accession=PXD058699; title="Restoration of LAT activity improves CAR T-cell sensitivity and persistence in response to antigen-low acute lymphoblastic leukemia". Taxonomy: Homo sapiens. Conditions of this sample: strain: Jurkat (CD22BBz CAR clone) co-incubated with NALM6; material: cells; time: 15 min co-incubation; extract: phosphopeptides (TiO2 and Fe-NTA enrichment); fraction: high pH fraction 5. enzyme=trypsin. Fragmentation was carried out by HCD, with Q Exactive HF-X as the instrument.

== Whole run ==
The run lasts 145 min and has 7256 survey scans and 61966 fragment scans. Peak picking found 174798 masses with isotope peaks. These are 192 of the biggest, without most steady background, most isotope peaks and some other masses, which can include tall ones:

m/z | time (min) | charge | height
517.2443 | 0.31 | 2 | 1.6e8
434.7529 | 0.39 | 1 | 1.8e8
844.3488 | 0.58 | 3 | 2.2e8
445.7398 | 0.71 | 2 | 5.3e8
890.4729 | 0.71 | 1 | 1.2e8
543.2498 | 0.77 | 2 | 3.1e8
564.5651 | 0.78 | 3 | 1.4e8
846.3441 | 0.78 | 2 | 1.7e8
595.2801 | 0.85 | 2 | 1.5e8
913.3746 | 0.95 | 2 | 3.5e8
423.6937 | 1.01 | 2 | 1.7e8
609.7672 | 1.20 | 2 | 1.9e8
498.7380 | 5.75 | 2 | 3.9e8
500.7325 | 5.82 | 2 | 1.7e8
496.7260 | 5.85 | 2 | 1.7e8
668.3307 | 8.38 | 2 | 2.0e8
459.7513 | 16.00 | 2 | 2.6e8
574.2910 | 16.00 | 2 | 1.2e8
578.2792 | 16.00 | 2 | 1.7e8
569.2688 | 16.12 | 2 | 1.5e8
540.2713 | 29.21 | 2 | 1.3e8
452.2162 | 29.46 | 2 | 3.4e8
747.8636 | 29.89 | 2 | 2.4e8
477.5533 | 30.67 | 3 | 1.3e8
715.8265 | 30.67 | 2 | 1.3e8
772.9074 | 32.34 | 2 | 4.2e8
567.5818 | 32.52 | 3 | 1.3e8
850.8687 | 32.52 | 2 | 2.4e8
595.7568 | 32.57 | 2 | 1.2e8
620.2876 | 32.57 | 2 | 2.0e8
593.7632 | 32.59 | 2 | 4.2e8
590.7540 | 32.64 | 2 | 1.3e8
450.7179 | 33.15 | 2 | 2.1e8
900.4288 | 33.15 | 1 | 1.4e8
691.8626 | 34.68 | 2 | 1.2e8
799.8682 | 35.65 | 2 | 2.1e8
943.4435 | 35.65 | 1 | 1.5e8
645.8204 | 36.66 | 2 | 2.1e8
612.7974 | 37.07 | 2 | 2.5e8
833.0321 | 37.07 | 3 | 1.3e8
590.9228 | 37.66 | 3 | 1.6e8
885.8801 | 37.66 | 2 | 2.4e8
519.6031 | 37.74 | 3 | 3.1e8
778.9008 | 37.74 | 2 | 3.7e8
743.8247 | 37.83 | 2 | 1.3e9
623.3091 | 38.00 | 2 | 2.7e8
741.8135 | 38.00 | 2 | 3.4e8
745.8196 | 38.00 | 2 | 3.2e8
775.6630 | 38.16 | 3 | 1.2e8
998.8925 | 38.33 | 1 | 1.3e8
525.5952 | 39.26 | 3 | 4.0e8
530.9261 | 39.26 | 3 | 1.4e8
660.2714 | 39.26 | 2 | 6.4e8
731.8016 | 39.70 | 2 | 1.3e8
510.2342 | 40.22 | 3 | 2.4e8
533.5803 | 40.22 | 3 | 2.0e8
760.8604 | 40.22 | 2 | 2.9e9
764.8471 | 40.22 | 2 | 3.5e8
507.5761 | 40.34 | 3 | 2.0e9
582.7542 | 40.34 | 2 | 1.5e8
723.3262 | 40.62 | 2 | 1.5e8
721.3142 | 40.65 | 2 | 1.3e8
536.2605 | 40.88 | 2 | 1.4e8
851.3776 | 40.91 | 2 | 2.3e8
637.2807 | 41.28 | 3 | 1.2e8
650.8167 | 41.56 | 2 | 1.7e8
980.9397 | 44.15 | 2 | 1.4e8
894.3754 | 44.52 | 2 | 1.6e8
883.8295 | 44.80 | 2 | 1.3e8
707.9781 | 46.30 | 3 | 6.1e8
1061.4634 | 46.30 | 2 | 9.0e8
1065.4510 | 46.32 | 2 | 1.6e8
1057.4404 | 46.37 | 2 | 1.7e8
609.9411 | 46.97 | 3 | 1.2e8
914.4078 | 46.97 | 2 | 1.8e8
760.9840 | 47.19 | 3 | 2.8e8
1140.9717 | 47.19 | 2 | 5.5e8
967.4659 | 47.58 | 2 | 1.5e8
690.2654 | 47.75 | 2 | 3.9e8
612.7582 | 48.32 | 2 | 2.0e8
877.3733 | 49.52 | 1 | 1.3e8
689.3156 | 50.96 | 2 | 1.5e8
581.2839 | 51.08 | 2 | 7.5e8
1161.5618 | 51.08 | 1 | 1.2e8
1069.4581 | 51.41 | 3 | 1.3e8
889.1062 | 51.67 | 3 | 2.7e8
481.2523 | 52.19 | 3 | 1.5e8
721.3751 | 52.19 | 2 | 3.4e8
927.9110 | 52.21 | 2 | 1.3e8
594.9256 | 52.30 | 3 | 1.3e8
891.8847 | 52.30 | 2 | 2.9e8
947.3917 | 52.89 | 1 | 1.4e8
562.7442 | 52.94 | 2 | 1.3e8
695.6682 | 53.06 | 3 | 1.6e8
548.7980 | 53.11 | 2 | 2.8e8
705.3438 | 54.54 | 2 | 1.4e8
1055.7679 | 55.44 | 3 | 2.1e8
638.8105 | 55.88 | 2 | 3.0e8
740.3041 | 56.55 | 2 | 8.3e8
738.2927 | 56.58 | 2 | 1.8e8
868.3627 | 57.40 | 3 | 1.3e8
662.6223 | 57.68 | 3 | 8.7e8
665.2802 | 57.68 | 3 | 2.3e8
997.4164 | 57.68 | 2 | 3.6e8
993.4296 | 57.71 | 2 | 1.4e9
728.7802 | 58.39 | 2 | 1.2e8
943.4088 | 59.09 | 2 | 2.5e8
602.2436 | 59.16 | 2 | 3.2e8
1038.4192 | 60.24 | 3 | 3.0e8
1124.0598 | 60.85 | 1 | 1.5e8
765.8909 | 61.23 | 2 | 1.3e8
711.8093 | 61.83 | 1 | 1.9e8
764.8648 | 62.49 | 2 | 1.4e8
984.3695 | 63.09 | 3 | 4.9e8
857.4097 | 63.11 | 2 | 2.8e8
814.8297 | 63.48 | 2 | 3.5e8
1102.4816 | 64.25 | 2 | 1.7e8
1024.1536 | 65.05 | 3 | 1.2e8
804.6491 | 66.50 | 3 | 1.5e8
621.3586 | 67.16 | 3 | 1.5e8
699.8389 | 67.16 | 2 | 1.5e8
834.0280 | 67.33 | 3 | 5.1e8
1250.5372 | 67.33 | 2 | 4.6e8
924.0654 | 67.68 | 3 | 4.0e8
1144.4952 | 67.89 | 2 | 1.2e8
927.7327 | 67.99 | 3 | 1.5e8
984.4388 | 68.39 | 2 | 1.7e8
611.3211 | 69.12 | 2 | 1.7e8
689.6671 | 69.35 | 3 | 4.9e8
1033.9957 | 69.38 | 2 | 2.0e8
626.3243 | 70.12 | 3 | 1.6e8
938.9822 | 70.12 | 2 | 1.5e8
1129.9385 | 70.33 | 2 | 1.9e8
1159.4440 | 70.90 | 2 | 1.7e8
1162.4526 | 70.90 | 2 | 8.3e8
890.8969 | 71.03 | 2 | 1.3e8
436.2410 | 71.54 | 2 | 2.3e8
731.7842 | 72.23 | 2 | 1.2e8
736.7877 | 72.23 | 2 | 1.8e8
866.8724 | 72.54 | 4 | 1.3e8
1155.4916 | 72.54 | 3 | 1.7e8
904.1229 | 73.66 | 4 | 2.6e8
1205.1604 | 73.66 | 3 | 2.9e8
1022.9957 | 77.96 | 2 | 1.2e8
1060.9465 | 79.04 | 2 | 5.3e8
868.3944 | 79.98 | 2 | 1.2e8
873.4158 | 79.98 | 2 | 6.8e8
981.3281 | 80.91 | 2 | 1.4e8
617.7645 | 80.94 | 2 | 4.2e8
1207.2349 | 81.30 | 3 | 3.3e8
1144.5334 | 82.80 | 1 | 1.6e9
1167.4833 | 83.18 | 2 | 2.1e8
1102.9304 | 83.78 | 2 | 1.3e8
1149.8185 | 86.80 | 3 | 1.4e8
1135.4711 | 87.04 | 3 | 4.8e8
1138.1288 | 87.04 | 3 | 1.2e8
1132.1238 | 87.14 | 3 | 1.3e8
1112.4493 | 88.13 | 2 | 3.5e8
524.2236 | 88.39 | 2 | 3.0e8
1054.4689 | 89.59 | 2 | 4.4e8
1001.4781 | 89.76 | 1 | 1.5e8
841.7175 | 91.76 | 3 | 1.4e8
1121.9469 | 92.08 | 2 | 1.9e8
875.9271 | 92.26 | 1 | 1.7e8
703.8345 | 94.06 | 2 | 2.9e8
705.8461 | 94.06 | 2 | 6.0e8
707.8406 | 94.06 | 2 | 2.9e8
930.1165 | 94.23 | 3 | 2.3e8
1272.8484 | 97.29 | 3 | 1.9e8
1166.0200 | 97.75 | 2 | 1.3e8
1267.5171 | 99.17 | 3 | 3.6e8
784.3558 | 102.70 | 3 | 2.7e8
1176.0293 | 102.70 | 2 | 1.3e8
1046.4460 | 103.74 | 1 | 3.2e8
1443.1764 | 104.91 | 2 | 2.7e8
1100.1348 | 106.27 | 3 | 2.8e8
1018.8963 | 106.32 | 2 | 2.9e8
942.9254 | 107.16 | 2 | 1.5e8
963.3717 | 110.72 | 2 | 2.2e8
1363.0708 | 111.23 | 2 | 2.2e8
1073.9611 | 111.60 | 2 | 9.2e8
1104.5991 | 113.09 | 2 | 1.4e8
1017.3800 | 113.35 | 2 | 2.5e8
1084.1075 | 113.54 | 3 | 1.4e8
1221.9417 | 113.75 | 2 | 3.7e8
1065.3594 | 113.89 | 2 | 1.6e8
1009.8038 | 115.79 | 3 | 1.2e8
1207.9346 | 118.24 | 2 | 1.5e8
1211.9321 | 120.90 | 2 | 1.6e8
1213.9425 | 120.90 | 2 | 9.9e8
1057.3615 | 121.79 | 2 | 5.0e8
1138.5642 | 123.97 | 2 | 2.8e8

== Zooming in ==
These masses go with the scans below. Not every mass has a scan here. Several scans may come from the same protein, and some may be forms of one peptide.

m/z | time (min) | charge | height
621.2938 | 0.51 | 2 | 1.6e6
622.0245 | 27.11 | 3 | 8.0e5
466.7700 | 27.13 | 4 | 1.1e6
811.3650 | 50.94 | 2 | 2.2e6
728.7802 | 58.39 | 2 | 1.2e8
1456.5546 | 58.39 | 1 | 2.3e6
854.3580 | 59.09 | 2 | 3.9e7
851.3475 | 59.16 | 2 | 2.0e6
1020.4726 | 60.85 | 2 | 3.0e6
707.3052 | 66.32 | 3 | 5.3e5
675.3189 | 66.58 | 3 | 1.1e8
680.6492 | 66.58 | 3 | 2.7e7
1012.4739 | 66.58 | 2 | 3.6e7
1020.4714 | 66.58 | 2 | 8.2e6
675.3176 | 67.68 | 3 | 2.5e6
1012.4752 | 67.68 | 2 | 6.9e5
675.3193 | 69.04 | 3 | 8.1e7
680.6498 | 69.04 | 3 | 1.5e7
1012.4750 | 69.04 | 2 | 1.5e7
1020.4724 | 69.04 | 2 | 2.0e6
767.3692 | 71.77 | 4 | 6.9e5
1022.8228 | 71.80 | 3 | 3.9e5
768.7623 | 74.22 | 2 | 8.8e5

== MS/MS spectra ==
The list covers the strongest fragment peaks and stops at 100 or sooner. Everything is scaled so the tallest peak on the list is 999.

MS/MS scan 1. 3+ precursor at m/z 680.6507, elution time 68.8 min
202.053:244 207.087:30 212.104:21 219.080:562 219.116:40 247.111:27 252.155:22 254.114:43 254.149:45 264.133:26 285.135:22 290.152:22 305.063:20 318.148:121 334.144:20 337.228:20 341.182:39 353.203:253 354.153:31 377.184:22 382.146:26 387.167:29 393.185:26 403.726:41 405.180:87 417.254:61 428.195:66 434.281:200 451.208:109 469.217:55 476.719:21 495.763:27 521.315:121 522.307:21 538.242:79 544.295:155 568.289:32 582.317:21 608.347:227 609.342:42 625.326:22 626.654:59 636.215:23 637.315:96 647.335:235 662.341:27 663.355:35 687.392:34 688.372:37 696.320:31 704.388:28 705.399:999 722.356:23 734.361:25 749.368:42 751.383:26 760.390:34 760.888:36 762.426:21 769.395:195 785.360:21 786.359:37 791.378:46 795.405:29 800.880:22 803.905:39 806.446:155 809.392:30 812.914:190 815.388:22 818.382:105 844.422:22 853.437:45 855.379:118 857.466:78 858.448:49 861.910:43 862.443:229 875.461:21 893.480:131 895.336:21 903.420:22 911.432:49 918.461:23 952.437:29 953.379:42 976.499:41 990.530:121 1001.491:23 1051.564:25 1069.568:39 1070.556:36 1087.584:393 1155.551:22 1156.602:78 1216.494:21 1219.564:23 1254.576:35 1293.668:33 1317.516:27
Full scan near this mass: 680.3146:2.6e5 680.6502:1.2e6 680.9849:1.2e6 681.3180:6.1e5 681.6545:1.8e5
Sequence: AM(+15.99)VSPFHS(+79.97)PPSTPSSPGVR(+6.02)
Match confidence: confident
From: CapZ-interacting protein (RCSD1, Q6JBY9)
Peak identities: 337.228 y3 +GVR(+6.02), 434.281 y4 +P, 521.315 y5 +S, 608.347 y6 +S, 705.399 y7 +P, 353.203 y7²⁺, 806.446 y8 +T, 403.726 y8²⁺, 893.480 y9 +S, 990.530 y10 +P, 495.763 y10²⁺, 1087.584 y11 +P, 544.295 y11²⁺, 1254.576 y12 +S(+79.97), 696.320 y13²⁺ +H, 818.382 y15²⁺ +PF, 911.432 y17²⁺ +VS, 219.080 b2 +AM(+15.99), 318.148 b3 +V, 405.180 b4 +S, 786.359 b7 +PFH, 417.254 y4-NH3, 252.155 y5-H2O²⁺, 687.392 y7-H2O, 688.372 y7-NH3, 875.461 y9-H2O, 1069.568 y11-H2O, 1070.556 y11-NH3, 1156.602 y12-H3PO4, 1293.668 y13-H3PO4, 647.335 y13-H3PO4²⁺, 769.395 y15-H3PO4²⁺, 812.914 y16-H3PO4²⁺, 862.443 y17-H3PO4²⁺, 254.149 b3-CH4SO, 341.182 b4-CH4SO, 387.167 b4-H2O, 855.379 b8-H3PO4, 428.195 b8-H3PO4²⁺, 952.437 b9-H3PO4, 476.719 b9-H3PO4²⁺, 1216.494 b11-H2O, 290.152 a3, 377.184 a4, 219.116 internal M(+15.99)V-CO, 247.111 internal M(+15.99)V, 285.135 internal FH, 305.063 internal HS(+79.97), 334.144 internal M(+15.99)VS, 469.217 internal SPFH

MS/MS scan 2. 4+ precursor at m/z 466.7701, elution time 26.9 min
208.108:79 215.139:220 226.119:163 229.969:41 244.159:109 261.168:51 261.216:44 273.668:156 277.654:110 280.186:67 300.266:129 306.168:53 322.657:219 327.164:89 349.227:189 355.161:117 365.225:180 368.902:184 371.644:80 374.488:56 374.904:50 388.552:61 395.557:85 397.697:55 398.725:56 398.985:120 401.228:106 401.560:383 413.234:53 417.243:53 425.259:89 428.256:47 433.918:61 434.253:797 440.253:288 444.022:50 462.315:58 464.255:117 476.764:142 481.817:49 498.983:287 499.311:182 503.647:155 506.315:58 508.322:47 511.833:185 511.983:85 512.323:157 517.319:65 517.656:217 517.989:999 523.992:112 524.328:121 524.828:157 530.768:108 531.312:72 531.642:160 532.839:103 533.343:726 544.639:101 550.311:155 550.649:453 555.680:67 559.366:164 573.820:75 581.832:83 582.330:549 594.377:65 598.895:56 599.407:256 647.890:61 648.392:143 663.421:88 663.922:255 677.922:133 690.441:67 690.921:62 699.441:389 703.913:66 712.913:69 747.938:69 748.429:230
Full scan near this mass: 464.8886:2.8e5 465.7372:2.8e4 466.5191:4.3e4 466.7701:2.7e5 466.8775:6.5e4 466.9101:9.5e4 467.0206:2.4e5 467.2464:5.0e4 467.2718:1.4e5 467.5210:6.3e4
Sequence: TLGPAEK(+4.03)PPLR(+6.02)R(+6.02)S(+79.97)PSR(+6.02)
Match confidence: probable
From: CapZ-interacting protein (RCSD1, Q6JBY9)
Peak identities: 365.225 y3 +PSR(+6.02), 582.330 y9²⁺, 648.392 y10²⁺ +K(+4.03), 712.913 y11²⁺ +E, 748.429 y12²⁺ +A, 531.642 y13³⁺ +P, 398.985 y13⁴⁺, 550.649 y14³⁺ +G, 215.139 b2 +TL, 440.253 b5 +GPA, 476.764 y7-NH3²⁺, 533.343 y9-H3PO4²⁺, 573.820 y9-NH3²⁺, 599.407 y10-H3PO4²⁺, 663.922 y11-H3PO4²⁺, 703.913 y11-H2O²⁺, 699.441 y12-H3PO4²⁺, 226.119 internal GPA, 355.161 internal GPAE

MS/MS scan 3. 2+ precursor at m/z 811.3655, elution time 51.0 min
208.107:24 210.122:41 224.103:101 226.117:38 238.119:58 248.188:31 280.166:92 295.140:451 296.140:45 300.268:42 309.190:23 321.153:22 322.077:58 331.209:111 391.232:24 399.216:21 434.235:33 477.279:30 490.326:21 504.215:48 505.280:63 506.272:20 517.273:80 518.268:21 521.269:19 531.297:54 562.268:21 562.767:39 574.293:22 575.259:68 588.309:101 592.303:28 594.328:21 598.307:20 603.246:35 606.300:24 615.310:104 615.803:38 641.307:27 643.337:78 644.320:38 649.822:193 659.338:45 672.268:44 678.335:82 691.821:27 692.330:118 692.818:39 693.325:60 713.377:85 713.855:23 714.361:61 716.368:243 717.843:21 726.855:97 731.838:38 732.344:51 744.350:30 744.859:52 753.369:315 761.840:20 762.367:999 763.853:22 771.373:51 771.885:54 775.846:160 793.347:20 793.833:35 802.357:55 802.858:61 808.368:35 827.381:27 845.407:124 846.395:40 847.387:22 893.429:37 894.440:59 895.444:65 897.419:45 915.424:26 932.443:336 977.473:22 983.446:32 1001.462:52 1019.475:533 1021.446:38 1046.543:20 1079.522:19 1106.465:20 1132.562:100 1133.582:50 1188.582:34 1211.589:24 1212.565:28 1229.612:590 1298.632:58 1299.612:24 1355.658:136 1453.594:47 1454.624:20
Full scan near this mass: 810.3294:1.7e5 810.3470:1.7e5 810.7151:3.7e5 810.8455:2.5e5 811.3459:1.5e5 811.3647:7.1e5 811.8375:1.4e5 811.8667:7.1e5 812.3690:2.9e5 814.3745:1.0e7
Sequence: APGS(+79.97)PLSSEGAAGEGVR
Match confidence: confident
From: CapZ-interacting protein (RCSD1, Q6JBY9)
Peak identities: 331.209 y3 +GVR, 517.273 y5 +GE, 588.309 y6 +A, 716.368 y8 +GA, 845.407 y9 +E, 932.443 y10 +S, 1019.475 y11 +S, 1132.562 y12 +L, 1229.612 y13 +P, 615.310 y13²⁺, 775.846 y16²⁺ +PGS(+79.97), 226.117 b3 +APG, 915.424 y10-NH3, 1001.462 y11-H2O, 606.300 y13-H2O²⁺, 1298.632 y14-H3PO4, 649.822 y14-H3PO4²⁺, 1355.658 y15-H3PO4, 678.335 y15-H3PO4²⁺, 726.855 y16-H3PO4²⁺, 208.107 b3-H2O, 295.140 b4-H3PO4, 505.280 b6-H3PO4, 592.303 b7-H3PO4, 672.268 b7-H2O, 802.357 prec-H2O²⁺, 802.858 prec-NH3²⁺, 322.077 internal PGS(+79.97)

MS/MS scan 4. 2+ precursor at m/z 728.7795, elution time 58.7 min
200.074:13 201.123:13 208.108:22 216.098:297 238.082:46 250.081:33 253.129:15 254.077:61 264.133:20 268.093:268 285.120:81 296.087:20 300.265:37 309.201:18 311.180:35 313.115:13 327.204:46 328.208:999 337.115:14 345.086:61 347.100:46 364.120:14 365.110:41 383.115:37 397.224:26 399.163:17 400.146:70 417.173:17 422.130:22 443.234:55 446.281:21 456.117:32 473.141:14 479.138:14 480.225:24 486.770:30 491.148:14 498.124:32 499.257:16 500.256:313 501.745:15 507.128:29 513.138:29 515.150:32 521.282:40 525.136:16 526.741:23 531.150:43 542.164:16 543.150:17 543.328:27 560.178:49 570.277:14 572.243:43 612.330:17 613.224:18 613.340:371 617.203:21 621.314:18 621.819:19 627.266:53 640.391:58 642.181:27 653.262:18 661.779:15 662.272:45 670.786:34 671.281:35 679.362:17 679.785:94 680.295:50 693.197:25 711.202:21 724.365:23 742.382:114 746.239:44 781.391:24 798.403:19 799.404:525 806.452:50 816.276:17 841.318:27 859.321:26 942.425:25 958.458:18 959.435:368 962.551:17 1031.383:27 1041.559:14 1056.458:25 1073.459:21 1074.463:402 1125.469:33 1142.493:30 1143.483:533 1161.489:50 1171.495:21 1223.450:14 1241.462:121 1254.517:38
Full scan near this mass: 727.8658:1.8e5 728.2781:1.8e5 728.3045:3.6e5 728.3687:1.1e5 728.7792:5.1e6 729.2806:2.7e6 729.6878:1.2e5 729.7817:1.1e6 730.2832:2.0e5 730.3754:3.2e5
Sequence: SQS(+79.97)DC(+57.02)GELGDFR(+6.02)
Match confidence: confident
From: CapZ-interacting protein (RCSD1, Q6JBY9)
Peak identities: 328.208 y2 +FR(+6.02), 443.234 y3 +D, 500.256 y4 +G, 613.340 y5 +L, 742.382 y6 +E, 799.404 y7 +G, 959.435 y8 +C(+57.02), 480.225 y8²⁺, 1074.463 y9 +D, 1241.462 y10 +S(+79.97), 216.098 b2 +SQ, 498.124 b4 +S(+79.97)D, 311.180 y2-NH3, 724.365 y6-H2O, 781.391 y7-H2O, 1056.458 y9-H2O, 1143.483 y10-H3PO4, 1223.450 y10-H2O, 572.243 y10-H3PO4²⁺, 285.120 b3-H3PO4, 400.146 b4-H3PO4, 560.178 b5-H3PO4, 617.203 b6-H3PO4, 746.239 b7-H3PO4, 859.321 b8-H3PO4, 1031.383 b10-H3PO4, 679.785 prec-H3PO4²⁺, 347.100 internal C(+57.02)GE

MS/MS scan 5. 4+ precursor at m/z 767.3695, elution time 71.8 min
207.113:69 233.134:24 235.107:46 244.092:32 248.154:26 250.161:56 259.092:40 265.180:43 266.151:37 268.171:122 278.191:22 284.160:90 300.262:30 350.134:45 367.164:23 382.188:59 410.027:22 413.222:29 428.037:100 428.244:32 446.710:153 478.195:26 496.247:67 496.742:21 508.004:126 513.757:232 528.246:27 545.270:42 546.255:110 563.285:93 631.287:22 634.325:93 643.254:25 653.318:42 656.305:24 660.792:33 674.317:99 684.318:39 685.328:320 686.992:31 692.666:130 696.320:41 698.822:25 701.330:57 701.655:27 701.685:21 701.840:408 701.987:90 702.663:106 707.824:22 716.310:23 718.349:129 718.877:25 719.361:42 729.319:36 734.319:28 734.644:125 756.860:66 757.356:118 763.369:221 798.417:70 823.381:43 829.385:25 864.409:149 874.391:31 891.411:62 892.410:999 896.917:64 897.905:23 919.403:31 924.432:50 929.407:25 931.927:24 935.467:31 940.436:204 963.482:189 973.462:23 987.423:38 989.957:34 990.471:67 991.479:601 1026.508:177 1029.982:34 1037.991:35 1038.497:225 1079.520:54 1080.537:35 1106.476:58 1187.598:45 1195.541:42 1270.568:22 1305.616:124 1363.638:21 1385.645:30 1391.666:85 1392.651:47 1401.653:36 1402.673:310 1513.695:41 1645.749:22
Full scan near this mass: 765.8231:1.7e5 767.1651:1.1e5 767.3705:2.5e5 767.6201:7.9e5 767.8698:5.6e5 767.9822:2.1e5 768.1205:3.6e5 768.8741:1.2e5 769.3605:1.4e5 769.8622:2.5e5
Sequence: SR(+6.02)PSEAEEVPVSFDQPPEGSHLPC(+57.02)YNK(+4.03)
Match confidence: confident
From: CapZ-interacting protein (RCSD1, Q6JBY9)
Peak identities: 265.180 y2 +NK(+4.03), 428.244 y3 +Y, 685.328 y5 +PC(+57.02), 798.417 y6 +L, 935.467 y7 +H, 1079.520 y9 +GS, 1305.616 y11 +PE, 653.318 y11²⁺, 1402.673 y12 +P, 701.840 y12²⁺, 1645.749 y14 +DQ, 823.381 y14²⁺, 896.917 y15²⁺ +F, 940.436 y16²⁺ +S, 989.957 y17²⁺ +V, 1038.497 y18²⁺ +P, 692.666 y18³⁺, 250.161 b2 +SR(+6.02), 563.285 b5 +PSE, 634.325 b6 +A, 763.369 b7 +E, 382.188 b7²⁺, 892.410 b8 +E, 446.710 b8²⁺, 991.479 b9 +V, 496.247 b9²⁺, 1187.598 b11 +PV, 1401.653 b25²⁺, 248.154 y2-NH3, 1385.645 y12-NH3, 1513.695 y13-NH3, 756.860 y13-H2O²⁺, 757.356 y13-NH3²⁺, 931.927 y16-NH3²⁺, 1029.982 y18-NH3²⁺, 233.134 b2-NH3, 545.270 b5-H2O, 546.255 b5-NH3, 874.391 b8-H2O, 973.462 b9-H2O, 1392.651 b25-H2O²⁺, 963.482 a9, 207.113 internal SF-CO, 235.107 internal SF, 244.092 internal DQ, 259.092 internal EE, 266.151 internal PVS-H2O, 284.160 internal PVS, 350.134 internal SFD, 478.195 internal SFDQ, 643.254 internal PSEAEE, 674.317 internal PVSFDQ

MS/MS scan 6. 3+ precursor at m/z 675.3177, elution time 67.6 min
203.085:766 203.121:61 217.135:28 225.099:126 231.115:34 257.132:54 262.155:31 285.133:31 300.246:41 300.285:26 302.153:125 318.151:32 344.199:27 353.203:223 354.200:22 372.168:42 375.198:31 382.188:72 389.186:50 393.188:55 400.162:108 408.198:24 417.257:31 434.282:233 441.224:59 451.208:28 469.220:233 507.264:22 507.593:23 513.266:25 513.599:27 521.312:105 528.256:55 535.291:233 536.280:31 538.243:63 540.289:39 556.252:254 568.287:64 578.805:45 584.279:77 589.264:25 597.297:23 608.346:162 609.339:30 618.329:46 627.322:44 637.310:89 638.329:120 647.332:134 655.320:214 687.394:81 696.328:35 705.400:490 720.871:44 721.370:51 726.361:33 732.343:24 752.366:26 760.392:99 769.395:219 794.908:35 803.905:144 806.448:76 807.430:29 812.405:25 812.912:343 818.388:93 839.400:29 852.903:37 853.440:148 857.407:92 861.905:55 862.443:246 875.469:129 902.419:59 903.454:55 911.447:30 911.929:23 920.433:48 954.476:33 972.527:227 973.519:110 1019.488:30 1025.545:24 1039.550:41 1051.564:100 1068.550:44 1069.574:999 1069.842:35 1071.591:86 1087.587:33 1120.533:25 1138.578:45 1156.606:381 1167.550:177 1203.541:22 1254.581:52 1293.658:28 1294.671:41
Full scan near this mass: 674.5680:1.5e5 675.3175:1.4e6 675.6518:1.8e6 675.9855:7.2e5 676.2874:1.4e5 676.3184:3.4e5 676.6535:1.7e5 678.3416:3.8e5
Compared with scan 1, this peptide measures about 16.00 Da lighter. Shared peaks include scan 1's y6, y7, y7²⁺, y8, y12, y13²⁺, y15²⁺ and y17²⁺. Shifted by that mass: scan 1's b2 to 203.085, b3 to 302.153, b4 to 389.186.
Sequence: AMVSPFHSPPS(+79.97)TPSSPGVR(+6.02)
Match confidence: probable
Other contenders: AMVSPFHSPPST(+79.97)PSSPGVR(+6.02) (unlikely)
The peaks do not settle the modification site.
From: CapZ-interacting protein (RCSD1, Q6JBY9)
Peak identities for the leading candidate: 434.282 y4, 521.312 y5 +S, 608.346 y6 +S, 705.400 y7 +P, 353.203 y7²⁺, 806.448 y8 +T, 1167.550 y11 +PPS(+79.97), 584.279 y11²⁺, 1254.581 y12 +S, 696.328 y13²⁺ +H, 818.388 y15²⁺ +PF, 861.905 y16²⁺ +S, 911.447 y17²⁺ +V, 203.085 b2 +AM, 302.153 b3 +V, 389.186 b4 +S, 857.407 b8, 417.257 y4-NH3, 687.394 y7-H2O, 344.199 y7-H2O²⁺, 875.469 y9-H3PO4, 972.527 y10-H3PO4, 1069.574 y11-H3PO4, 535.291 y11-H3PO4²⁺, 1156.606 y12-H3PO4, 578.805 y12-H3PO4²⁺, 1293.658 y13-H3PO4, 647.332 y13-H3PO4²⁺, 720.871 y14-H3PO4²⁺, 769.395 y15-H3PO4²⁺, 812.912 y16-H3PO4²⁺, 852.903 y16-H2O²⁺, 862.443 y17-H3PO4²⁺, 902.419 y17-H2O²⁺, 752.366 b7-H2O, 839.400 b8-H2O, 1120.533 b11-H3PO4, 203.121 internal MV-CO, 225.099 internal HS, 231.115 internal MV, 285.133 internal FH, 318.151 internal MVS, 372.168 internal FHS, 382.188 internal PFH, 469.220 internal SPFH, 721.370 y14-H3PO4²⁺ isotope, 1294.671 y13-H3PO4 isotope

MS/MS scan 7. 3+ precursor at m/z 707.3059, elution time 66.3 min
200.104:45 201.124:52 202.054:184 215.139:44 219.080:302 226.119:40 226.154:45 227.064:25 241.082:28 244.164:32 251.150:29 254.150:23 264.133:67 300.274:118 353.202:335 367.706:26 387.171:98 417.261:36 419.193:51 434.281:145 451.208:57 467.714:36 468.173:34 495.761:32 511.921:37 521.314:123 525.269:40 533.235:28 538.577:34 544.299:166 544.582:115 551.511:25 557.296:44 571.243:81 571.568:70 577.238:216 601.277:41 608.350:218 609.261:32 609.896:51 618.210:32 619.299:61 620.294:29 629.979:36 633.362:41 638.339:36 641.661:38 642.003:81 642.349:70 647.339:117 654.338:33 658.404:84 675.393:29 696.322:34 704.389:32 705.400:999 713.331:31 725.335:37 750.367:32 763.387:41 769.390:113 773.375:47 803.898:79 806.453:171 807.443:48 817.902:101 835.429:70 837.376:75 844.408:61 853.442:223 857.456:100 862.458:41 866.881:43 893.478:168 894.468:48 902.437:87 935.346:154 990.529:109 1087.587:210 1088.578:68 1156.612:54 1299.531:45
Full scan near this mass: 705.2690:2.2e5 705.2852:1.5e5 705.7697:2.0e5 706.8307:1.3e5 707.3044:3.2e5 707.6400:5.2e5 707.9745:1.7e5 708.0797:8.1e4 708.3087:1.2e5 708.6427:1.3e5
Against scan 1, the neutral mass is about 79.97 Da heavier. Shared peaks include scan 1's y7²⁺, y8, y9, y10, y10²⁺, y11, y11²⁺ and y13²⁺.
Sequence: AM(+15.99)VS(+79.97)PFHS(+79.97)PPSTPSSPGVR(+6.02)
Match confidence: confident
From: CapZ-interacting protein (RCSD1, Q6JBY9)
Peak identities: 434.281 y4, 521.314 y5 +S, 608.350 y6 +S, 705.400 y7 +P, 353.202 y7²⁺, 806.453 y8 +T, 893.478 y9 +S, 990.529 y10 +P, 495.761 y10²⁺, 1087.587 y11 +P, 544.299 y11²⁺, 696.322 y13²⁺ +HS(+79.97), 219.080 b2 +AM(+15.99), 417.261 y4-NH3, 1156.612 y12-H3PO4, 647.339 y13-H3PO4²⁺, 769.390 y15-H3PO4²⁺, 902.437 y17-H3PO4²⁺, 254.150 b3-CH4SO, 387.171 b4-H3PO4, 935.346 b8-H3PO4, 468.173 b8-H3PO4²⁺, 525.269 internal PSSPGV

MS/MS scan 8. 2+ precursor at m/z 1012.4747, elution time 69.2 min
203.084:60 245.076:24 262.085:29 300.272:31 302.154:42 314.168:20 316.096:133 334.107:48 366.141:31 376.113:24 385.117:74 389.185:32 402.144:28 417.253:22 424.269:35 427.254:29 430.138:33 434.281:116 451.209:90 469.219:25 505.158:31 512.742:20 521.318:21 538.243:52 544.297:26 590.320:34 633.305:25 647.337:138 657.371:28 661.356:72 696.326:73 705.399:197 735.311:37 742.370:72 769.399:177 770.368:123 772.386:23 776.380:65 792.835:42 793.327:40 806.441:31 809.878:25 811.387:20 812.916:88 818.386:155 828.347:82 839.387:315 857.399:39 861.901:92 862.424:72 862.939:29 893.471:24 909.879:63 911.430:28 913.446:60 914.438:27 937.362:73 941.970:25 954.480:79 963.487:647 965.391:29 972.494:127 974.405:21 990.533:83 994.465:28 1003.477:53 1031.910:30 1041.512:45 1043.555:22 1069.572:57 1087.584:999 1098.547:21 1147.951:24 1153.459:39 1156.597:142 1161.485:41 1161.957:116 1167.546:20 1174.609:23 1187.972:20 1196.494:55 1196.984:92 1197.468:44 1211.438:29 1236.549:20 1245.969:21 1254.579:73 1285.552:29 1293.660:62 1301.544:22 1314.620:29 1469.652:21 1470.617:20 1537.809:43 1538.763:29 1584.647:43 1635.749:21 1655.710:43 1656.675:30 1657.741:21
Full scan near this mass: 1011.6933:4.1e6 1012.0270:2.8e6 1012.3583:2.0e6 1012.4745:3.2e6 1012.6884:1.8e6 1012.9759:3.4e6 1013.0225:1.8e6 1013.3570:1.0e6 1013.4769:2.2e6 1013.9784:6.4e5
The same neutral mass as scan 6, in a different charge state, but 2 min later. A modification may sit on another residue here, which would move the fragments between the two sites. Shared peaks include that scan's y5, y7, y8, y12, y13²⁺, y15²⁺, y16²⁺ and y17²⁺.
Sequence: AMVSPFHS(+79.97)PPSTPSSPGVR(+6.02)
Match confidence: confident
From: CapZ-interacting protein (RCSD1, Q6JBY9)
Peak identities: 434.281 y4, 521.318 y5 +S, 705.399 y7 +PS, 806.441 y8 +T, 893.471 y9 +S, 990.533 y10 +P, 1087.584 y11 +P, 544.297 y11²⁺, 1254.579 y12 +S(+79.97), 696.326 y13²⁺ +H, 1635.749 y15 +PF, 818.386 y15²⁺, 861.901 y16²⁺ +S, 911.430 y17²⁺ +V, 203.084 b2 +AM, 302.154 b3 +V, 389.185 b4 +S, 633.305 b6 +PF, 770.368 b7 +H, 937.362 b8 +S(+79.97), 417.253 y4-NH3, 1069.572 y11-H2O, 1156.597 y12-H3PO4, 1293.660 y13-H3PO4, 647.337 y13-H3PO4²⁺, 769.399 y15-H3PO4²⁺, 809.878 y15-NH3²⁺, 812.916 y16-H3PO4²⁺, 839.387 b8-H3PO4, 1301.544 b12-H2O, 742.370 a7, 963.487 prec-H3PO4²⁺, 1003.477 prec-H2O²⁺, 469.219 internal SPFH

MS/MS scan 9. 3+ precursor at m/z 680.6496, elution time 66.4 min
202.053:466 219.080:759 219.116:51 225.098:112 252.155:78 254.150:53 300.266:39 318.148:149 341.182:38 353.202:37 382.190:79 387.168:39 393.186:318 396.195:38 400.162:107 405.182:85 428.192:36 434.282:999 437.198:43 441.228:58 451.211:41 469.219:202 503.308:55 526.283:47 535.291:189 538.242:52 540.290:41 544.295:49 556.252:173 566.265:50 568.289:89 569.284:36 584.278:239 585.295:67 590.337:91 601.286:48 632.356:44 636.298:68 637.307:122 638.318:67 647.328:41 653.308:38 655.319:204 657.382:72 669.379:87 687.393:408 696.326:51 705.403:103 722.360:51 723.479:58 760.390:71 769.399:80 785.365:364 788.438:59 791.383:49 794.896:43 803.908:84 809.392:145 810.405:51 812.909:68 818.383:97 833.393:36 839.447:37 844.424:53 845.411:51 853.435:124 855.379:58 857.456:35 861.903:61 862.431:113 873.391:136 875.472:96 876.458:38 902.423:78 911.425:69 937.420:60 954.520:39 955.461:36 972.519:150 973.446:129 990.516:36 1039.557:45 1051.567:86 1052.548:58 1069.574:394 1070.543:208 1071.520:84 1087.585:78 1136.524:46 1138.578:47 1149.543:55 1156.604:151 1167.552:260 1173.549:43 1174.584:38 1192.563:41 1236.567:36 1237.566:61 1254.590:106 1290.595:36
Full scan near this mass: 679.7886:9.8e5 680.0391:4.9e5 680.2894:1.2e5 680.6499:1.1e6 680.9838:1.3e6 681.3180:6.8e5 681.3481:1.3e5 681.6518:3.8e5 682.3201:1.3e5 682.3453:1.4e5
The same precursor as scan 1, but 2 min earlier. A modification may sit on another residue here, which would move the fragments between the two sites. The peaks in common include scan 1's b2, b3, b4, y4, y12, y13²⁺ and y15²⁺.
Sequence: AM(+15.99)VSPFHSPPSTPSS(+79.97)PGVR(+6.02)
Match confidence: confident
From: CapZ-interacting protein (RCSD1, Q6JBY9)
Peak identities: 434.282 y4, 601.286 y5 +S(+79.97), 785.365 y7 +PS, 393.186 y7²⁺, 973.446 y9 +ST, 1167.552 y11 +PP, 584.278 y11²⁺, 1254.590 y12 +S, 696.326 y13²⁺ +H, 818.383 y15²⁺ +PF, 861.903 y16²⁺ +S, 219.080 b2 +AM(+15.99), 318.148 b3 +V, 405.182 b4 +S, 873.391 b8, 437.198 b8²⁺, 503.308 y5-H3PO4, 252.155 y5-H3PO4²⁺, 590.337 y6-H3PO4, 687.393 y7-H3PO4, 788.438 y8-H3PO4, 875.472 y9-H3PO4, 972.519 y10-H3PO4, 1069.574 y11-H3PO4, 1149.543 y11-H2O, 535.291 y11-H3PO4²⁺, 1156.604 y12-H3PO4, 1236.567 y12-H2O, 769.399 y15-H3PO4²⁺, 812.909 y16-H3PO4²⁺, 902.423 y17-H2O²⁺, 254.150 b3-CH4SO, 341.182 b4-CH4SO, 387.168 b4-H2O, 722.360 b7-CH4SO, 809.392 b8-CH4SO, 855.379 b8-H2O, 428.192 b8-H2O²⁺, 1136.524 b11-H2O, 1237.566 b12-H2O, 225.098 internal HS, 382.190 internal PFH, 469.219 internal SPFH

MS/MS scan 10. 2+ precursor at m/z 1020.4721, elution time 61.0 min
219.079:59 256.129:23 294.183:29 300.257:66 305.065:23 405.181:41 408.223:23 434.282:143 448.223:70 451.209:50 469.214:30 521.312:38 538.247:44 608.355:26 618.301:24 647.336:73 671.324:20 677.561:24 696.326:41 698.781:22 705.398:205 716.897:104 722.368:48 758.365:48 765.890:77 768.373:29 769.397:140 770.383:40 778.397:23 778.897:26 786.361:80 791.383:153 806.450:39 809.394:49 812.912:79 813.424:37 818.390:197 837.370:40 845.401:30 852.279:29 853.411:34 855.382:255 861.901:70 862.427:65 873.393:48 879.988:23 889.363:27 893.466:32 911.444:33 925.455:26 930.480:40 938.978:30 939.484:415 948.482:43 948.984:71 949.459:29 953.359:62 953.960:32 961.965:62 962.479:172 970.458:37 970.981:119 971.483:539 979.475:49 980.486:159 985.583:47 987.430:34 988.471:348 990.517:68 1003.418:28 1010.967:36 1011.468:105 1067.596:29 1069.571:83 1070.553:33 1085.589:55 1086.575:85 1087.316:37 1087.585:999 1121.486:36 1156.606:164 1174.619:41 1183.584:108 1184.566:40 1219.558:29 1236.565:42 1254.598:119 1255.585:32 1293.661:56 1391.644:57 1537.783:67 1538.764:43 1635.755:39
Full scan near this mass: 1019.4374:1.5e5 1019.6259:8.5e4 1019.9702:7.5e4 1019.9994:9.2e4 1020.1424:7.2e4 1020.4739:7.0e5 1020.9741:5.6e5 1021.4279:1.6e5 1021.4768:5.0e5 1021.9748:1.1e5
The same neutral mass as scan 1, at another charge, but 8 min earlier. Recurring here: that scan's y8, y9, y10, y11, y12, y13²⁺, y15²⁺ and y17²⁺.
Sequence: AM(+15.99)VSPFHS(+79.97)PPSTPSSPGVR(+6.02)
Match confidence: confident
From: CapZ-interacting protein (RCSD1, Q6JBY9)
Peak identities: 434.282 y4, 521.312 y5 +S, 608.355 y6 +S, 705.398 y7 +P, 806.450 y8 +T, 893.466 y9 +S, 990.517 y10 +P, 1087.585 y11 +P, 1254.598 y12 +S(+79.97), 1391.644 y13 +H, 696.326 y13²⁺, 1635.755 y15 +PF, 818.390 y15²⁺, 861.901 y16²⁺ +S, 911.444 y17²⁺ +V, 219.079 b2 +AM(+15.99), 405.181 b4 +VS, 786.361 b7 +PFH, 953.359 b8 +S(+79.97), 1069.571 y11-H2O, 1070.553 y11-NH3, 1156.606 y12-H3PO4, 1236.565 y12-H2O, 1293.661 y13-H3PO4, 647.336 y13-H3PO4²⁺, 1537.783 y15-H3PO4, 769.397 y15-H3PO4²⁺, 809.394 y15-H2O²⁺, 812.912 y16-H3PO4²⁺, 722.368 b7-CH4SO, 855.382 b8-H3PO4, 889.363 b8-CH4SO, 758.365 a7, 971.483 prec-H3PO4²⁺, 988.471 prec-CH4SO²⁺, 1011.468 prec-H2O²⁺, 305.065 internal HS(+79.97)

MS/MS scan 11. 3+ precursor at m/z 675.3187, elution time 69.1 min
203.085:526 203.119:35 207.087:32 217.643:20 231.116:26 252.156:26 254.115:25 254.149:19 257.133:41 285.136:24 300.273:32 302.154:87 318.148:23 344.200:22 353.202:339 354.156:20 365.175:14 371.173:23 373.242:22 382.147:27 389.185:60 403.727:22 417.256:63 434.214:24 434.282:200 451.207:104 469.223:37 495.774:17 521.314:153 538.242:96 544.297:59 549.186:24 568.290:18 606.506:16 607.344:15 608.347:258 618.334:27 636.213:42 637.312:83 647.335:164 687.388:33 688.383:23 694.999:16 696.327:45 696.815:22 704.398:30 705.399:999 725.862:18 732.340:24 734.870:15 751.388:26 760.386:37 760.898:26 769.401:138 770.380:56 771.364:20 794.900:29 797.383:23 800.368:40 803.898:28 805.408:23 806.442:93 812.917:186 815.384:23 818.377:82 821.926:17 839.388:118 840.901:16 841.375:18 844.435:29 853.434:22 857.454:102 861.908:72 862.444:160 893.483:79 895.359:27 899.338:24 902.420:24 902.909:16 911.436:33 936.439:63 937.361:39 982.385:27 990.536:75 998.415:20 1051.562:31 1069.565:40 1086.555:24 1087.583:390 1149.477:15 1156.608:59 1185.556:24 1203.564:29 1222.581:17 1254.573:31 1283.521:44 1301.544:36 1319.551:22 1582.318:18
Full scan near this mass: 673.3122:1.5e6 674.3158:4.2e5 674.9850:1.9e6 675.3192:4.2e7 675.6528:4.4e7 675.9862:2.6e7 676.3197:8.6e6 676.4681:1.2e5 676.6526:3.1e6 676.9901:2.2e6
Same neutral mass as scan 8, in a different charge state and at about the same time. Recurring here: that scan's y10, y11, y11²⁺, y12, y13²⁺, y15²⁺, y16²⁺ and y17²⁺.
Sequence: AMVSPFHS(+79.97)PPSTPSSPGVR(+6.02)
Match confidence: confident
From: CapZ-interacting protein (RCSD1, Q6JBY9)
Peak identities: 434.282 y4, 217.643 y4²⁺, 521.314 y5 +S, 608.347 y6 +S, 705.399 y7 +P, 353.202 y7²⁺, 806.442 y8 +T, 403.727 y8²⁺, 893.483 y9 +S, 990.536 y10 +P, 495.774 y10²⁺, 1087.583 y11 +P, 544.297 y11²⁺, 1254.573 y12 +S(+79.97), 696.327 y13²⁺ +H, 818.377 y15²⁺ +PF, 861.908 y16²⁺ +S, 911.436 y17²⁺ +V, 203.085 b2 +AM, 302.154 b3 +V, 389.185 b4 +S, 937.361 b8, 1319.551 b12, 417.256 y4-NH3, 252.156 y5-H2O²⁺, 687.388 y7-H2O, 688.383 y7-NH3, 344.200 y7-H2O²⁺, 1069.565 y11-H2O, 1156.608 y12-H3PO4, 647.335 y13-H3PO4²⁺, 769.401 y15-H3PO4²⁺, 812.917 y16-H3PO4²⁺, 862.444 y17-H3PO4²⁺, 902.420 y17-H2O²⁺, 902.909 y17-NH3²⁺, 371.173 b4-H2O, 839.388 b8-H3PO4, 936.439 b9-H3PO4, 1301.544 b12-H2O, 231.116 internal MV, 254.149 internal PGV, 285.136 internal FH, 318.148 internal MVS, 469.223 internal SPFH, 549.186 internal PFHS(+79.97)

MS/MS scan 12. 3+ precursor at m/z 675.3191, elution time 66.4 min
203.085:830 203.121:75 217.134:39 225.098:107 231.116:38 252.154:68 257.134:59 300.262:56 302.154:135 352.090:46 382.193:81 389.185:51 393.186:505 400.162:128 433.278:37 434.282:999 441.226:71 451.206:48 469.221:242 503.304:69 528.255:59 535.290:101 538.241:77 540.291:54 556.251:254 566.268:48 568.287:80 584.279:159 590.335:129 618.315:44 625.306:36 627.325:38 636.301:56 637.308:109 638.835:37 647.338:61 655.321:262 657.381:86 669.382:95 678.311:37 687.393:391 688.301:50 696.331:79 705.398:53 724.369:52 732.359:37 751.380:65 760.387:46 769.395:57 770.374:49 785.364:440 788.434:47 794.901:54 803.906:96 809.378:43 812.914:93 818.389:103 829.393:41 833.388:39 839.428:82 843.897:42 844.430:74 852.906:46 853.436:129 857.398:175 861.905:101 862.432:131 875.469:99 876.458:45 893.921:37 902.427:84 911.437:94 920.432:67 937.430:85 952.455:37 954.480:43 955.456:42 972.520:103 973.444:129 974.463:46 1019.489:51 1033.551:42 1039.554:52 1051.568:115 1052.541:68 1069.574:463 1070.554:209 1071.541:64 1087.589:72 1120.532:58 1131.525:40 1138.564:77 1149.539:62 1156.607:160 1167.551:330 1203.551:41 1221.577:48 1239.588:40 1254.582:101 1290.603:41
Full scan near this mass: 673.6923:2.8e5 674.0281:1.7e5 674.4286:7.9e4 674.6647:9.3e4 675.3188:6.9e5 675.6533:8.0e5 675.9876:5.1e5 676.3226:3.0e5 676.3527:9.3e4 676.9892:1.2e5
Same neutral mass as scan 8, at another charge, but 3 min earlier. A modification may sit on another residue here, which would move the fragments between the two sites. Shared peaks include that scan's b4, b7, y4, y12, y13²⁺, y15²⁺, y16²⁺ and y17²⁺.
Sequence: AMVSPFHSPPSTPSS(+79.97)PGVR(+6.02)
Match confidence: probable
From: CapZ-interacting protein (RCSD1, Q6JBY9)
Peak identities: 434.282 y4, 785.364 y7 +PSS(+79.97), 393.186 y7²⁺, 973.444 y9 +ST, 1167.551 y11 +PP, 584.279 y11²⁺, 1254.582 y12 +S, 696.331 y13²⁺ +H, 818.389 y15²⁺ +PF, 861.905 y16²⁺ +S, 911.437 y17²⁺ +V, 203.085 b2 +AM, 302.154 b3 +V, 389.185 b4 +S, 770.374 b7 +PFH, 857.398 b8 +S, 1239.588 b12, 503.304 y5-H3PO4, 252.154 y5-H3PO4²⁺, 590.335 y6-H3PO4, 687.393 y7-H3PO4, 788.434 y8-H3PO4, 875.469 y9-H3PO4, 972.520 y10-H3PO4, 1069.574 y11-H3PO4, 1149.539 y11-H2O, 535.290 y11-H3PO4²⁺, 1156.607 y12-H3PO4, 647.338 y13-H3PO4²⁺, 769.395 y15-H3PO4²⁺, 809.378 y15-H2O²⁺, 812.914 y16-H3PO4²⁺, 902.427 y17-H2O²⁺, 1120.532 b11-H2O, 1221.577 b12-H2O, 203.121 internal MV-CO, 225.098 internal HS, 231.116 internal MV, 352.090 internal PSS(+79.97), 469.221 internal SPFH

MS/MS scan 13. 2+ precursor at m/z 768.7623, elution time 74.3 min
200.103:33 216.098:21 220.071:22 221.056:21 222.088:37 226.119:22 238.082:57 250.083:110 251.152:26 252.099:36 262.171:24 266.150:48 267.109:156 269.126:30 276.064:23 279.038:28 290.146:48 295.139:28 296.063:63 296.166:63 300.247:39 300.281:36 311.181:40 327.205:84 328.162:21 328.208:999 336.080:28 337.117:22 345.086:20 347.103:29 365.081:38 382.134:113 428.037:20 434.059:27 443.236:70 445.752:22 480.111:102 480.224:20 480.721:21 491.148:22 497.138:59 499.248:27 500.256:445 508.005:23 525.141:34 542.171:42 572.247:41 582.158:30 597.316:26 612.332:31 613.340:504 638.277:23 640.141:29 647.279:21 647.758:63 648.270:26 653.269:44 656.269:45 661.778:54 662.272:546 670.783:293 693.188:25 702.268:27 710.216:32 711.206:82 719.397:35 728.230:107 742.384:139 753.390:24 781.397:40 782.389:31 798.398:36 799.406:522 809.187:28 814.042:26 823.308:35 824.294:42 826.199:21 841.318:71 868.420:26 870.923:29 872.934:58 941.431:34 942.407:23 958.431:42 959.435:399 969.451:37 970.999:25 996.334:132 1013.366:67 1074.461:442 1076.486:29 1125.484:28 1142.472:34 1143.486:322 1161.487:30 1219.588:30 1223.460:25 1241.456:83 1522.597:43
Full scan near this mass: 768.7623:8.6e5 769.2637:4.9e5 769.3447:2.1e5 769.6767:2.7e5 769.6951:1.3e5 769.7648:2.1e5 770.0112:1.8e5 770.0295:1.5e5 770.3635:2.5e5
Compared with scan 4, this peptide measures about 79.97 Da heavier. Recurring here: that scan's y4, y5, y6, y7, y8, y8²⁺, y9 and y10. Moved by the same mass: that scan's b2 to 296.063.
Sequence: S(+79.97)QS(+79.97)DC(+57.02)GELGDFR(+6.02)
Match confidence: confident
From: CapZ-interacting protein (RCSD1, Q6JBY9)
Peak identities: 328.208 y2 +FR(+6.02), 443.236 y3 +D, 500.256 y4 +G, 613.340 y5 +L, 742.384 y6 +E, 799.406 y7 +G, 959.435 y8 +C(+57.02), 480.224 y8²⁺, 1074.461 y9 +D, 1241.456 y10 +S(+79.97), 296.063 b2 +S(+79.97)Q, 311.181 y2-NH3, 781.397 y7-H2O, 941.431 y8-H2O, 942.407 y8-NH3, 1143.486 y10-H3PO4, 1223.460 y10-H2O, 572.247 y10-H3PO4²⁺, 279.038 b2-NH3, 365.081 b3-H3PO4, 480.111 b4-H3PO4, 640.141 b5-H3PO4, 826.199 b7-H3PO4, 276.064 internal DC(+57.02), 347.103 internal C(+57.02)GE, 480.721 y8²⁺ isotope

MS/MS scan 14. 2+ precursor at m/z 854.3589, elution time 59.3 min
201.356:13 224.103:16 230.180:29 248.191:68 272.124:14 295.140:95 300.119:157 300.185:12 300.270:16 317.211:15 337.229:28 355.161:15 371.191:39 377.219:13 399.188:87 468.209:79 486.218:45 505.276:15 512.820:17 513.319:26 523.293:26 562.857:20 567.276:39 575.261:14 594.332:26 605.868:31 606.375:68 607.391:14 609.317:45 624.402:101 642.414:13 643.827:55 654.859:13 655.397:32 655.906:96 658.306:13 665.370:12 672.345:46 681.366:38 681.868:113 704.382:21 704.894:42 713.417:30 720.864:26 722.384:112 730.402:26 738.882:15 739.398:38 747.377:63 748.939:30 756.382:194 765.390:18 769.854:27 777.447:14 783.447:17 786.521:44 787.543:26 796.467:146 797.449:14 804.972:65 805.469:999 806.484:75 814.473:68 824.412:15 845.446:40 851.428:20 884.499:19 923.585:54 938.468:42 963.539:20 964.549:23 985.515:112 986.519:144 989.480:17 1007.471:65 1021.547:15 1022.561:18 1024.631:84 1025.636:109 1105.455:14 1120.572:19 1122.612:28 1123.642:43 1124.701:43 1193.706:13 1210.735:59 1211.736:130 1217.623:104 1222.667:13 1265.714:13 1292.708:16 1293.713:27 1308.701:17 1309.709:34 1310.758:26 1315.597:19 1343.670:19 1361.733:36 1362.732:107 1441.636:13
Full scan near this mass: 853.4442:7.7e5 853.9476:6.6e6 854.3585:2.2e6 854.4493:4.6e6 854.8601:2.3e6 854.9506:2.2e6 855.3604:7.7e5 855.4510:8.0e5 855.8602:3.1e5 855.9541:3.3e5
Against scan 3, this peptide measures about 85.99 Da heavier. Shifted by that mass, divided by the ion's charge: scan 3's y11 to 1105.455, y13 to 1315.597, y13²⁺ to 658.306.
Sequence: APGS(+79.97)PLS(+79.97)SEGAAGEGVR(+6.02)
Match confidence: probable
From: CapZ-interacting protein (RCSD1, Q6JBY9)
Peak identities: 337.229 y3 +GVR(+6.02), 523.293 y5 +GE, 594.332 y6 +A, 665.370 y7 +A, 722.384 y8 +G, 851.428 y9 +E, 938.468 y10 +S, 1105.455 y11 +S(+79.97), 1315.597 y13 +PL, 658.306 y13²⁺, 704.382 y8-H2O, 1007.471 y11-H3PO4, 1120.572 y12-H3PO4, 1217.623 y13-H3PO4, 609.317 y13-H3PO4²⁺, 1441.636 y15-H3PO4, 769.854 y16-H3PO4²⁺, 295.140 b4-H3PO4, 505.276 b6-H3PO4

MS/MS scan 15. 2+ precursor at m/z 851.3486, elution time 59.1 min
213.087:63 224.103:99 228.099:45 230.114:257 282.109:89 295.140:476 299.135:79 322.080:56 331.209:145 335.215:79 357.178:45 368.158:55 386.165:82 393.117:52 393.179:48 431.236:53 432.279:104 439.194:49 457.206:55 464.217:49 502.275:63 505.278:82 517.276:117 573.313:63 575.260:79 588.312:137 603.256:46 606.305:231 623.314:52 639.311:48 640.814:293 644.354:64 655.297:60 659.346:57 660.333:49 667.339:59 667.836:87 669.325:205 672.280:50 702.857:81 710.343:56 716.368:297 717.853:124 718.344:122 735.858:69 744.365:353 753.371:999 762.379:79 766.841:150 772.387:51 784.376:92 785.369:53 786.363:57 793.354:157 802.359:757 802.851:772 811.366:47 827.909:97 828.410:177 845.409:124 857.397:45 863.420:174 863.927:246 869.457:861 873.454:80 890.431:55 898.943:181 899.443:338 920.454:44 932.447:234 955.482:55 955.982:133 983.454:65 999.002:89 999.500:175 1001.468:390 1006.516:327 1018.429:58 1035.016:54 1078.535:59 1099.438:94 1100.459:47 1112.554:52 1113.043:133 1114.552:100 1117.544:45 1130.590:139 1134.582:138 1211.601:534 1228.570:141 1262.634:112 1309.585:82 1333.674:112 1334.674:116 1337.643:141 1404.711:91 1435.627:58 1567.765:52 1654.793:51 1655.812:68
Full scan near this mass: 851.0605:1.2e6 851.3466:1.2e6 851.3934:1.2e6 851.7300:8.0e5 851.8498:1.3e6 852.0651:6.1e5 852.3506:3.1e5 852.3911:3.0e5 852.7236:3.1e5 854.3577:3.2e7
Against scan 3, this peptide measures about 79.97 Da heavier. The peaks in common include that scan's y3, y5, y6, y8, y9 and y10. Shifted by that mass, divided by the ion's charge: that scan's y11 to 1099.438, y13 to 1309.585, y13²⁺ to 655.297.
Sequence: APGS(+79.97)PLS(+79.97)SEGAAGEGVR
Match confidence: confident
From: CapZ-interacting protein (RCSD1, Q6JBY9)
Peak identities: 331.209 y3 +GVR, 517.276 y5 +GE, 588.312 y6 +A, 659.346 y7 +A, 716.368 y8 +G, 845.409 y9 +E, 932.447 y10 +S, 1099.438 y11 +S(+79.97), 1309.585 y13 +PL, 655.297 y13²⁺, 393.117 b4, 603.256 b6 +PL, 1001.468 y11-H3PO4, 1114.552 y12-H3PO4, 1211.601 y13-H3PO4, 606.305 y13-H3PO4²⁺, 1435.627 y15-H3PO4, 766.841 y16-H3PO4²⁺, 295.140 b4-H3PO4, 505.278 b6-H3PO4, 672.280 b7-H3PO4, 575.260 a6, 802.359 prec-H3PO4²⁺, 322.080 internal PGS(+79.97)

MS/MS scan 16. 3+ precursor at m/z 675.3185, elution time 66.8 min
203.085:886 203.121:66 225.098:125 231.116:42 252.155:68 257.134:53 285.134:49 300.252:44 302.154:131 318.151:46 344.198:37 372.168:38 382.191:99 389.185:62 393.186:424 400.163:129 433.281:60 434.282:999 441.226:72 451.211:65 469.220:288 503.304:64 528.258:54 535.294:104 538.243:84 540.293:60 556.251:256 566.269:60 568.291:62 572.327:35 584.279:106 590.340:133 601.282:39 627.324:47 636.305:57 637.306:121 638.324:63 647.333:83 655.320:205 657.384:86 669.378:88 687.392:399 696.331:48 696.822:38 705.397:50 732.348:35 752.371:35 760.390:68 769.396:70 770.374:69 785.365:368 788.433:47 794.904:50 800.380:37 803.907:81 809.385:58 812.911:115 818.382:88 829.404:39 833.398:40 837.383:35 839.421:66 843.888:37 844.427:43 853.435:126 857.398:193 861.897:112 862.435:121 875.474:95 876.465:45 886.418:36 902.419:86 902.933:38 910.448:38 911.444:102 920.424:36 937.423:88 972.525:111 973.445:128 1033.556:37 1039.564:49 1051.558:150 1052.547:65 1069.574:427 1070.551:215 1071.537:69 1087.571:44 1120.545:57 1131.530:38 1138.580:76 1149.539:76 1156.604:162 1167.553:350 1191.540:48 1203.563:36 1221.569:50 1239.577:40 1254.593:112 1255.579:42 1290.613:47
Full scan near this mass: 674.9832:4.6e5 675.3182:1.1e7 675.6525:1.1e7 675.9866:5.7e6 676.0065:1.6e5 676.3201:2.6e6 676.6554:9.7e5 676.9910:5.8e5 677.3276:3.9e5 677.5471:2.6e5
Same precursor as scan 11, but 2 min earlier. A modification may sit on another residue here, which would move the fragments between the two sites. Recurring here: that scan's b3, b4, y4, y12, y13²⁺, y15²⁺, y16²⁺ and y17²⁺.
Sequence: AMVSPFHSPPSTPSS(+79.97)PGVR(+6.02)
Match confidence: confident
From: CapZ-interacting protein (RCSD1, Q6JBY9)
Peak identities: 434.282 y4, 601.282 y5 +S(+79.97), 785.365 y7 +PS, 393.186 y7²⁺, 886.418 y8 +T, 973.445 y9 +S, 1167.553 y11 +PP, 584.279 y11²⁺, 1254.593 y12 +S, 696.331 y13²⁺ +H, 818.382 y15²⁺ +PF, 861.897 y16²⁺ +S, 911.444 y17²⁺ +V, 203.085 b2 +AM, 302.154 b3 +V, 389.185 b4 +S, 857.398 b8, 1239.577 b12, 503.304 y5-H3PO4, 252.155 y5-H3PO4²⁺, 590.340 y6-H3PO4, 687.392 y7-H3PO4, 344.198 y7-H3PO4²⁺, 788.433 y8-H3PO4, 875.474 y9-H3PO4, 972.525 y10-H3PO4, 1069.574 y11-H3PO4, 1149.539 y11-H2O, 535.294 y11-H3PO4²⁺, 1156.604 y12-H3PO4, 647.333 y13-H3PO4²⁺, 769.396 y15-H3PO4²⁺, 809.385 y15-H2O²⁺, 812.911 y16-H3PO4²⁺, 1221.569 b12-H2O, 829.404 a8, 203.121 internal MV-CO, 225.098 internal HS, 231.116 internal MV, 285.134 internal FH, 318.151 internal MVS, 372.168 internal FHS, 469.220 internal SPFH, 566.269 internal PFHSP

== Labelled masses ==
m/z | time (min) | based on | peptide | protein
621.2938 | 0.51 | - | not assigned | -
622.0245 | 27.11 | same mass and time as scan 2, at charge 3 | TLGPAEK(+4.03)PPLR(+6.02)R(+6.02)S(+79.97)PSR(+6.02) | RCSD1
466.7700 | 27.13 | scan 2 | TLGPAEK(+4.03)PPLR(+6.02)R(+6.02)S(+79.97)PSR(+6.02) | RCSD1
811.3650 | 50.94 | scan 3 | APGS(+79.97)PLSSEGAAGEGVR | RCSD1
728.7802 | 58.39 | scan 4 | SQS(+79.97)DC(+57.02)GELGDFR(+6.02) | RCSD1
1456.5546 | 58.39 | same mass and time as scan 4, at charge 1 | SQS(+79.97)DC(+57.02)GELGDFR(+6.02) | RCSD1
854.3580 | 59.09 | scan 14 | APGS(+79.97)PLS(+79.97)SEGAAGEGVR(+6.02) | RCSD1
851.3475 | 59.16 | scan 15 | APGS(+79.97)PLS(+79.97)SEGAAGEGVR | RCSD1
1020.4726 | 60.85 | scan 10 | AM(+15.99)VSPFHS(+79.97)PPSTPSSPGVR(+6.02) | RCSD1
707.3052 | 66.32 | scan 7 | AM(+15.99)VS(+79.97)PFHS(+79.97)PPSTPSSPGVR(+6.02) | RCSD1
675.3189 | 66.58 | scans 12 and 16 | AMVSPFHSPPSTPSS(+79.97)PGVR(+6.02) | RCSD1
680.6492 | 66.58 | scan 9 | AM(+15.99)VSPFHSPPSTPSS(+79.97)PGVR(+6.02) | RCSD1
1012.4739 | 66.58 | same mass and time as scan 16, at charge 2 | AMVSPFHSPPSTPSS(+79.97)PGVR(+6.02) | RCSD1
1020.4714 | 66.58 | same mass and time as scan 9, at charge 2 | AM(+15.99)VSPFHSPPSTPSS(+79.97)PGVR(+6.02) | RCSD1
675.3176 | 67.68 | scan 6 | AMVSPFHSPPS(+79.97)TPSSPGVR(+6.02) (site uncertain) | RCSD1
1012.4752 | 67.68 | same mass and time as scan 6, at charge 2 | AMVSPFHSPPS(+79.97)TPSSPGVR(+6.02) (site uncertain) | RCSD1
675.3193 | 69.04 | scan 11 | AMVSPFHS(+79.97)PPSTPSSPGVR(+6.02) | RCSD1
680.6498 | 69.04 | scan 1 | AM(+15.99)VSPFHS(+79.97)PPSTPSSPGVR(+6.02) | RCSD1
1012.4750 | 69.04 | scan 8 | AMVSPFHS(+79.97)PPSTPSSPGVR(+6.02) | RCSD1
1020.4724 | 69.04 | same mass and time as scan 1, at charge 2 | AM(+15.99)VSPFHS(+79.97)PPSTPSSPGVR(+6.02) | RCSD1
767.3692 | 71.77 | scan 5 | SR(+6.02)PSEAEEVPVSFDQPPEGSHLPC(+57.02)YNK(+4.03) | RCSD1
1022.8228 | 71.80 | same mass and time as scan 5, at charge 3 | SR(+6.02)PSEAEEVPVSFDQPPEGSHLPC(+57.02)YNK(+4.03) | RCSD1
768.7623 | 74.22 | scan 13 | S(+79.97)QS(+79.97)DC(+57.02)GELGDFR(+6.02) | RCSD1

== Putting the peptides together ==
- Scans 1, 2, 3, 4, 5, 6, 7, 8, 9, 10, 11, 12, 13, 14, 15 and 16: 5 peptides of CapZ-interacting protein (RCSD1, Q6JBY9). These scans cover residues 113-158, 177-188 and 213-245 of its 416 residues.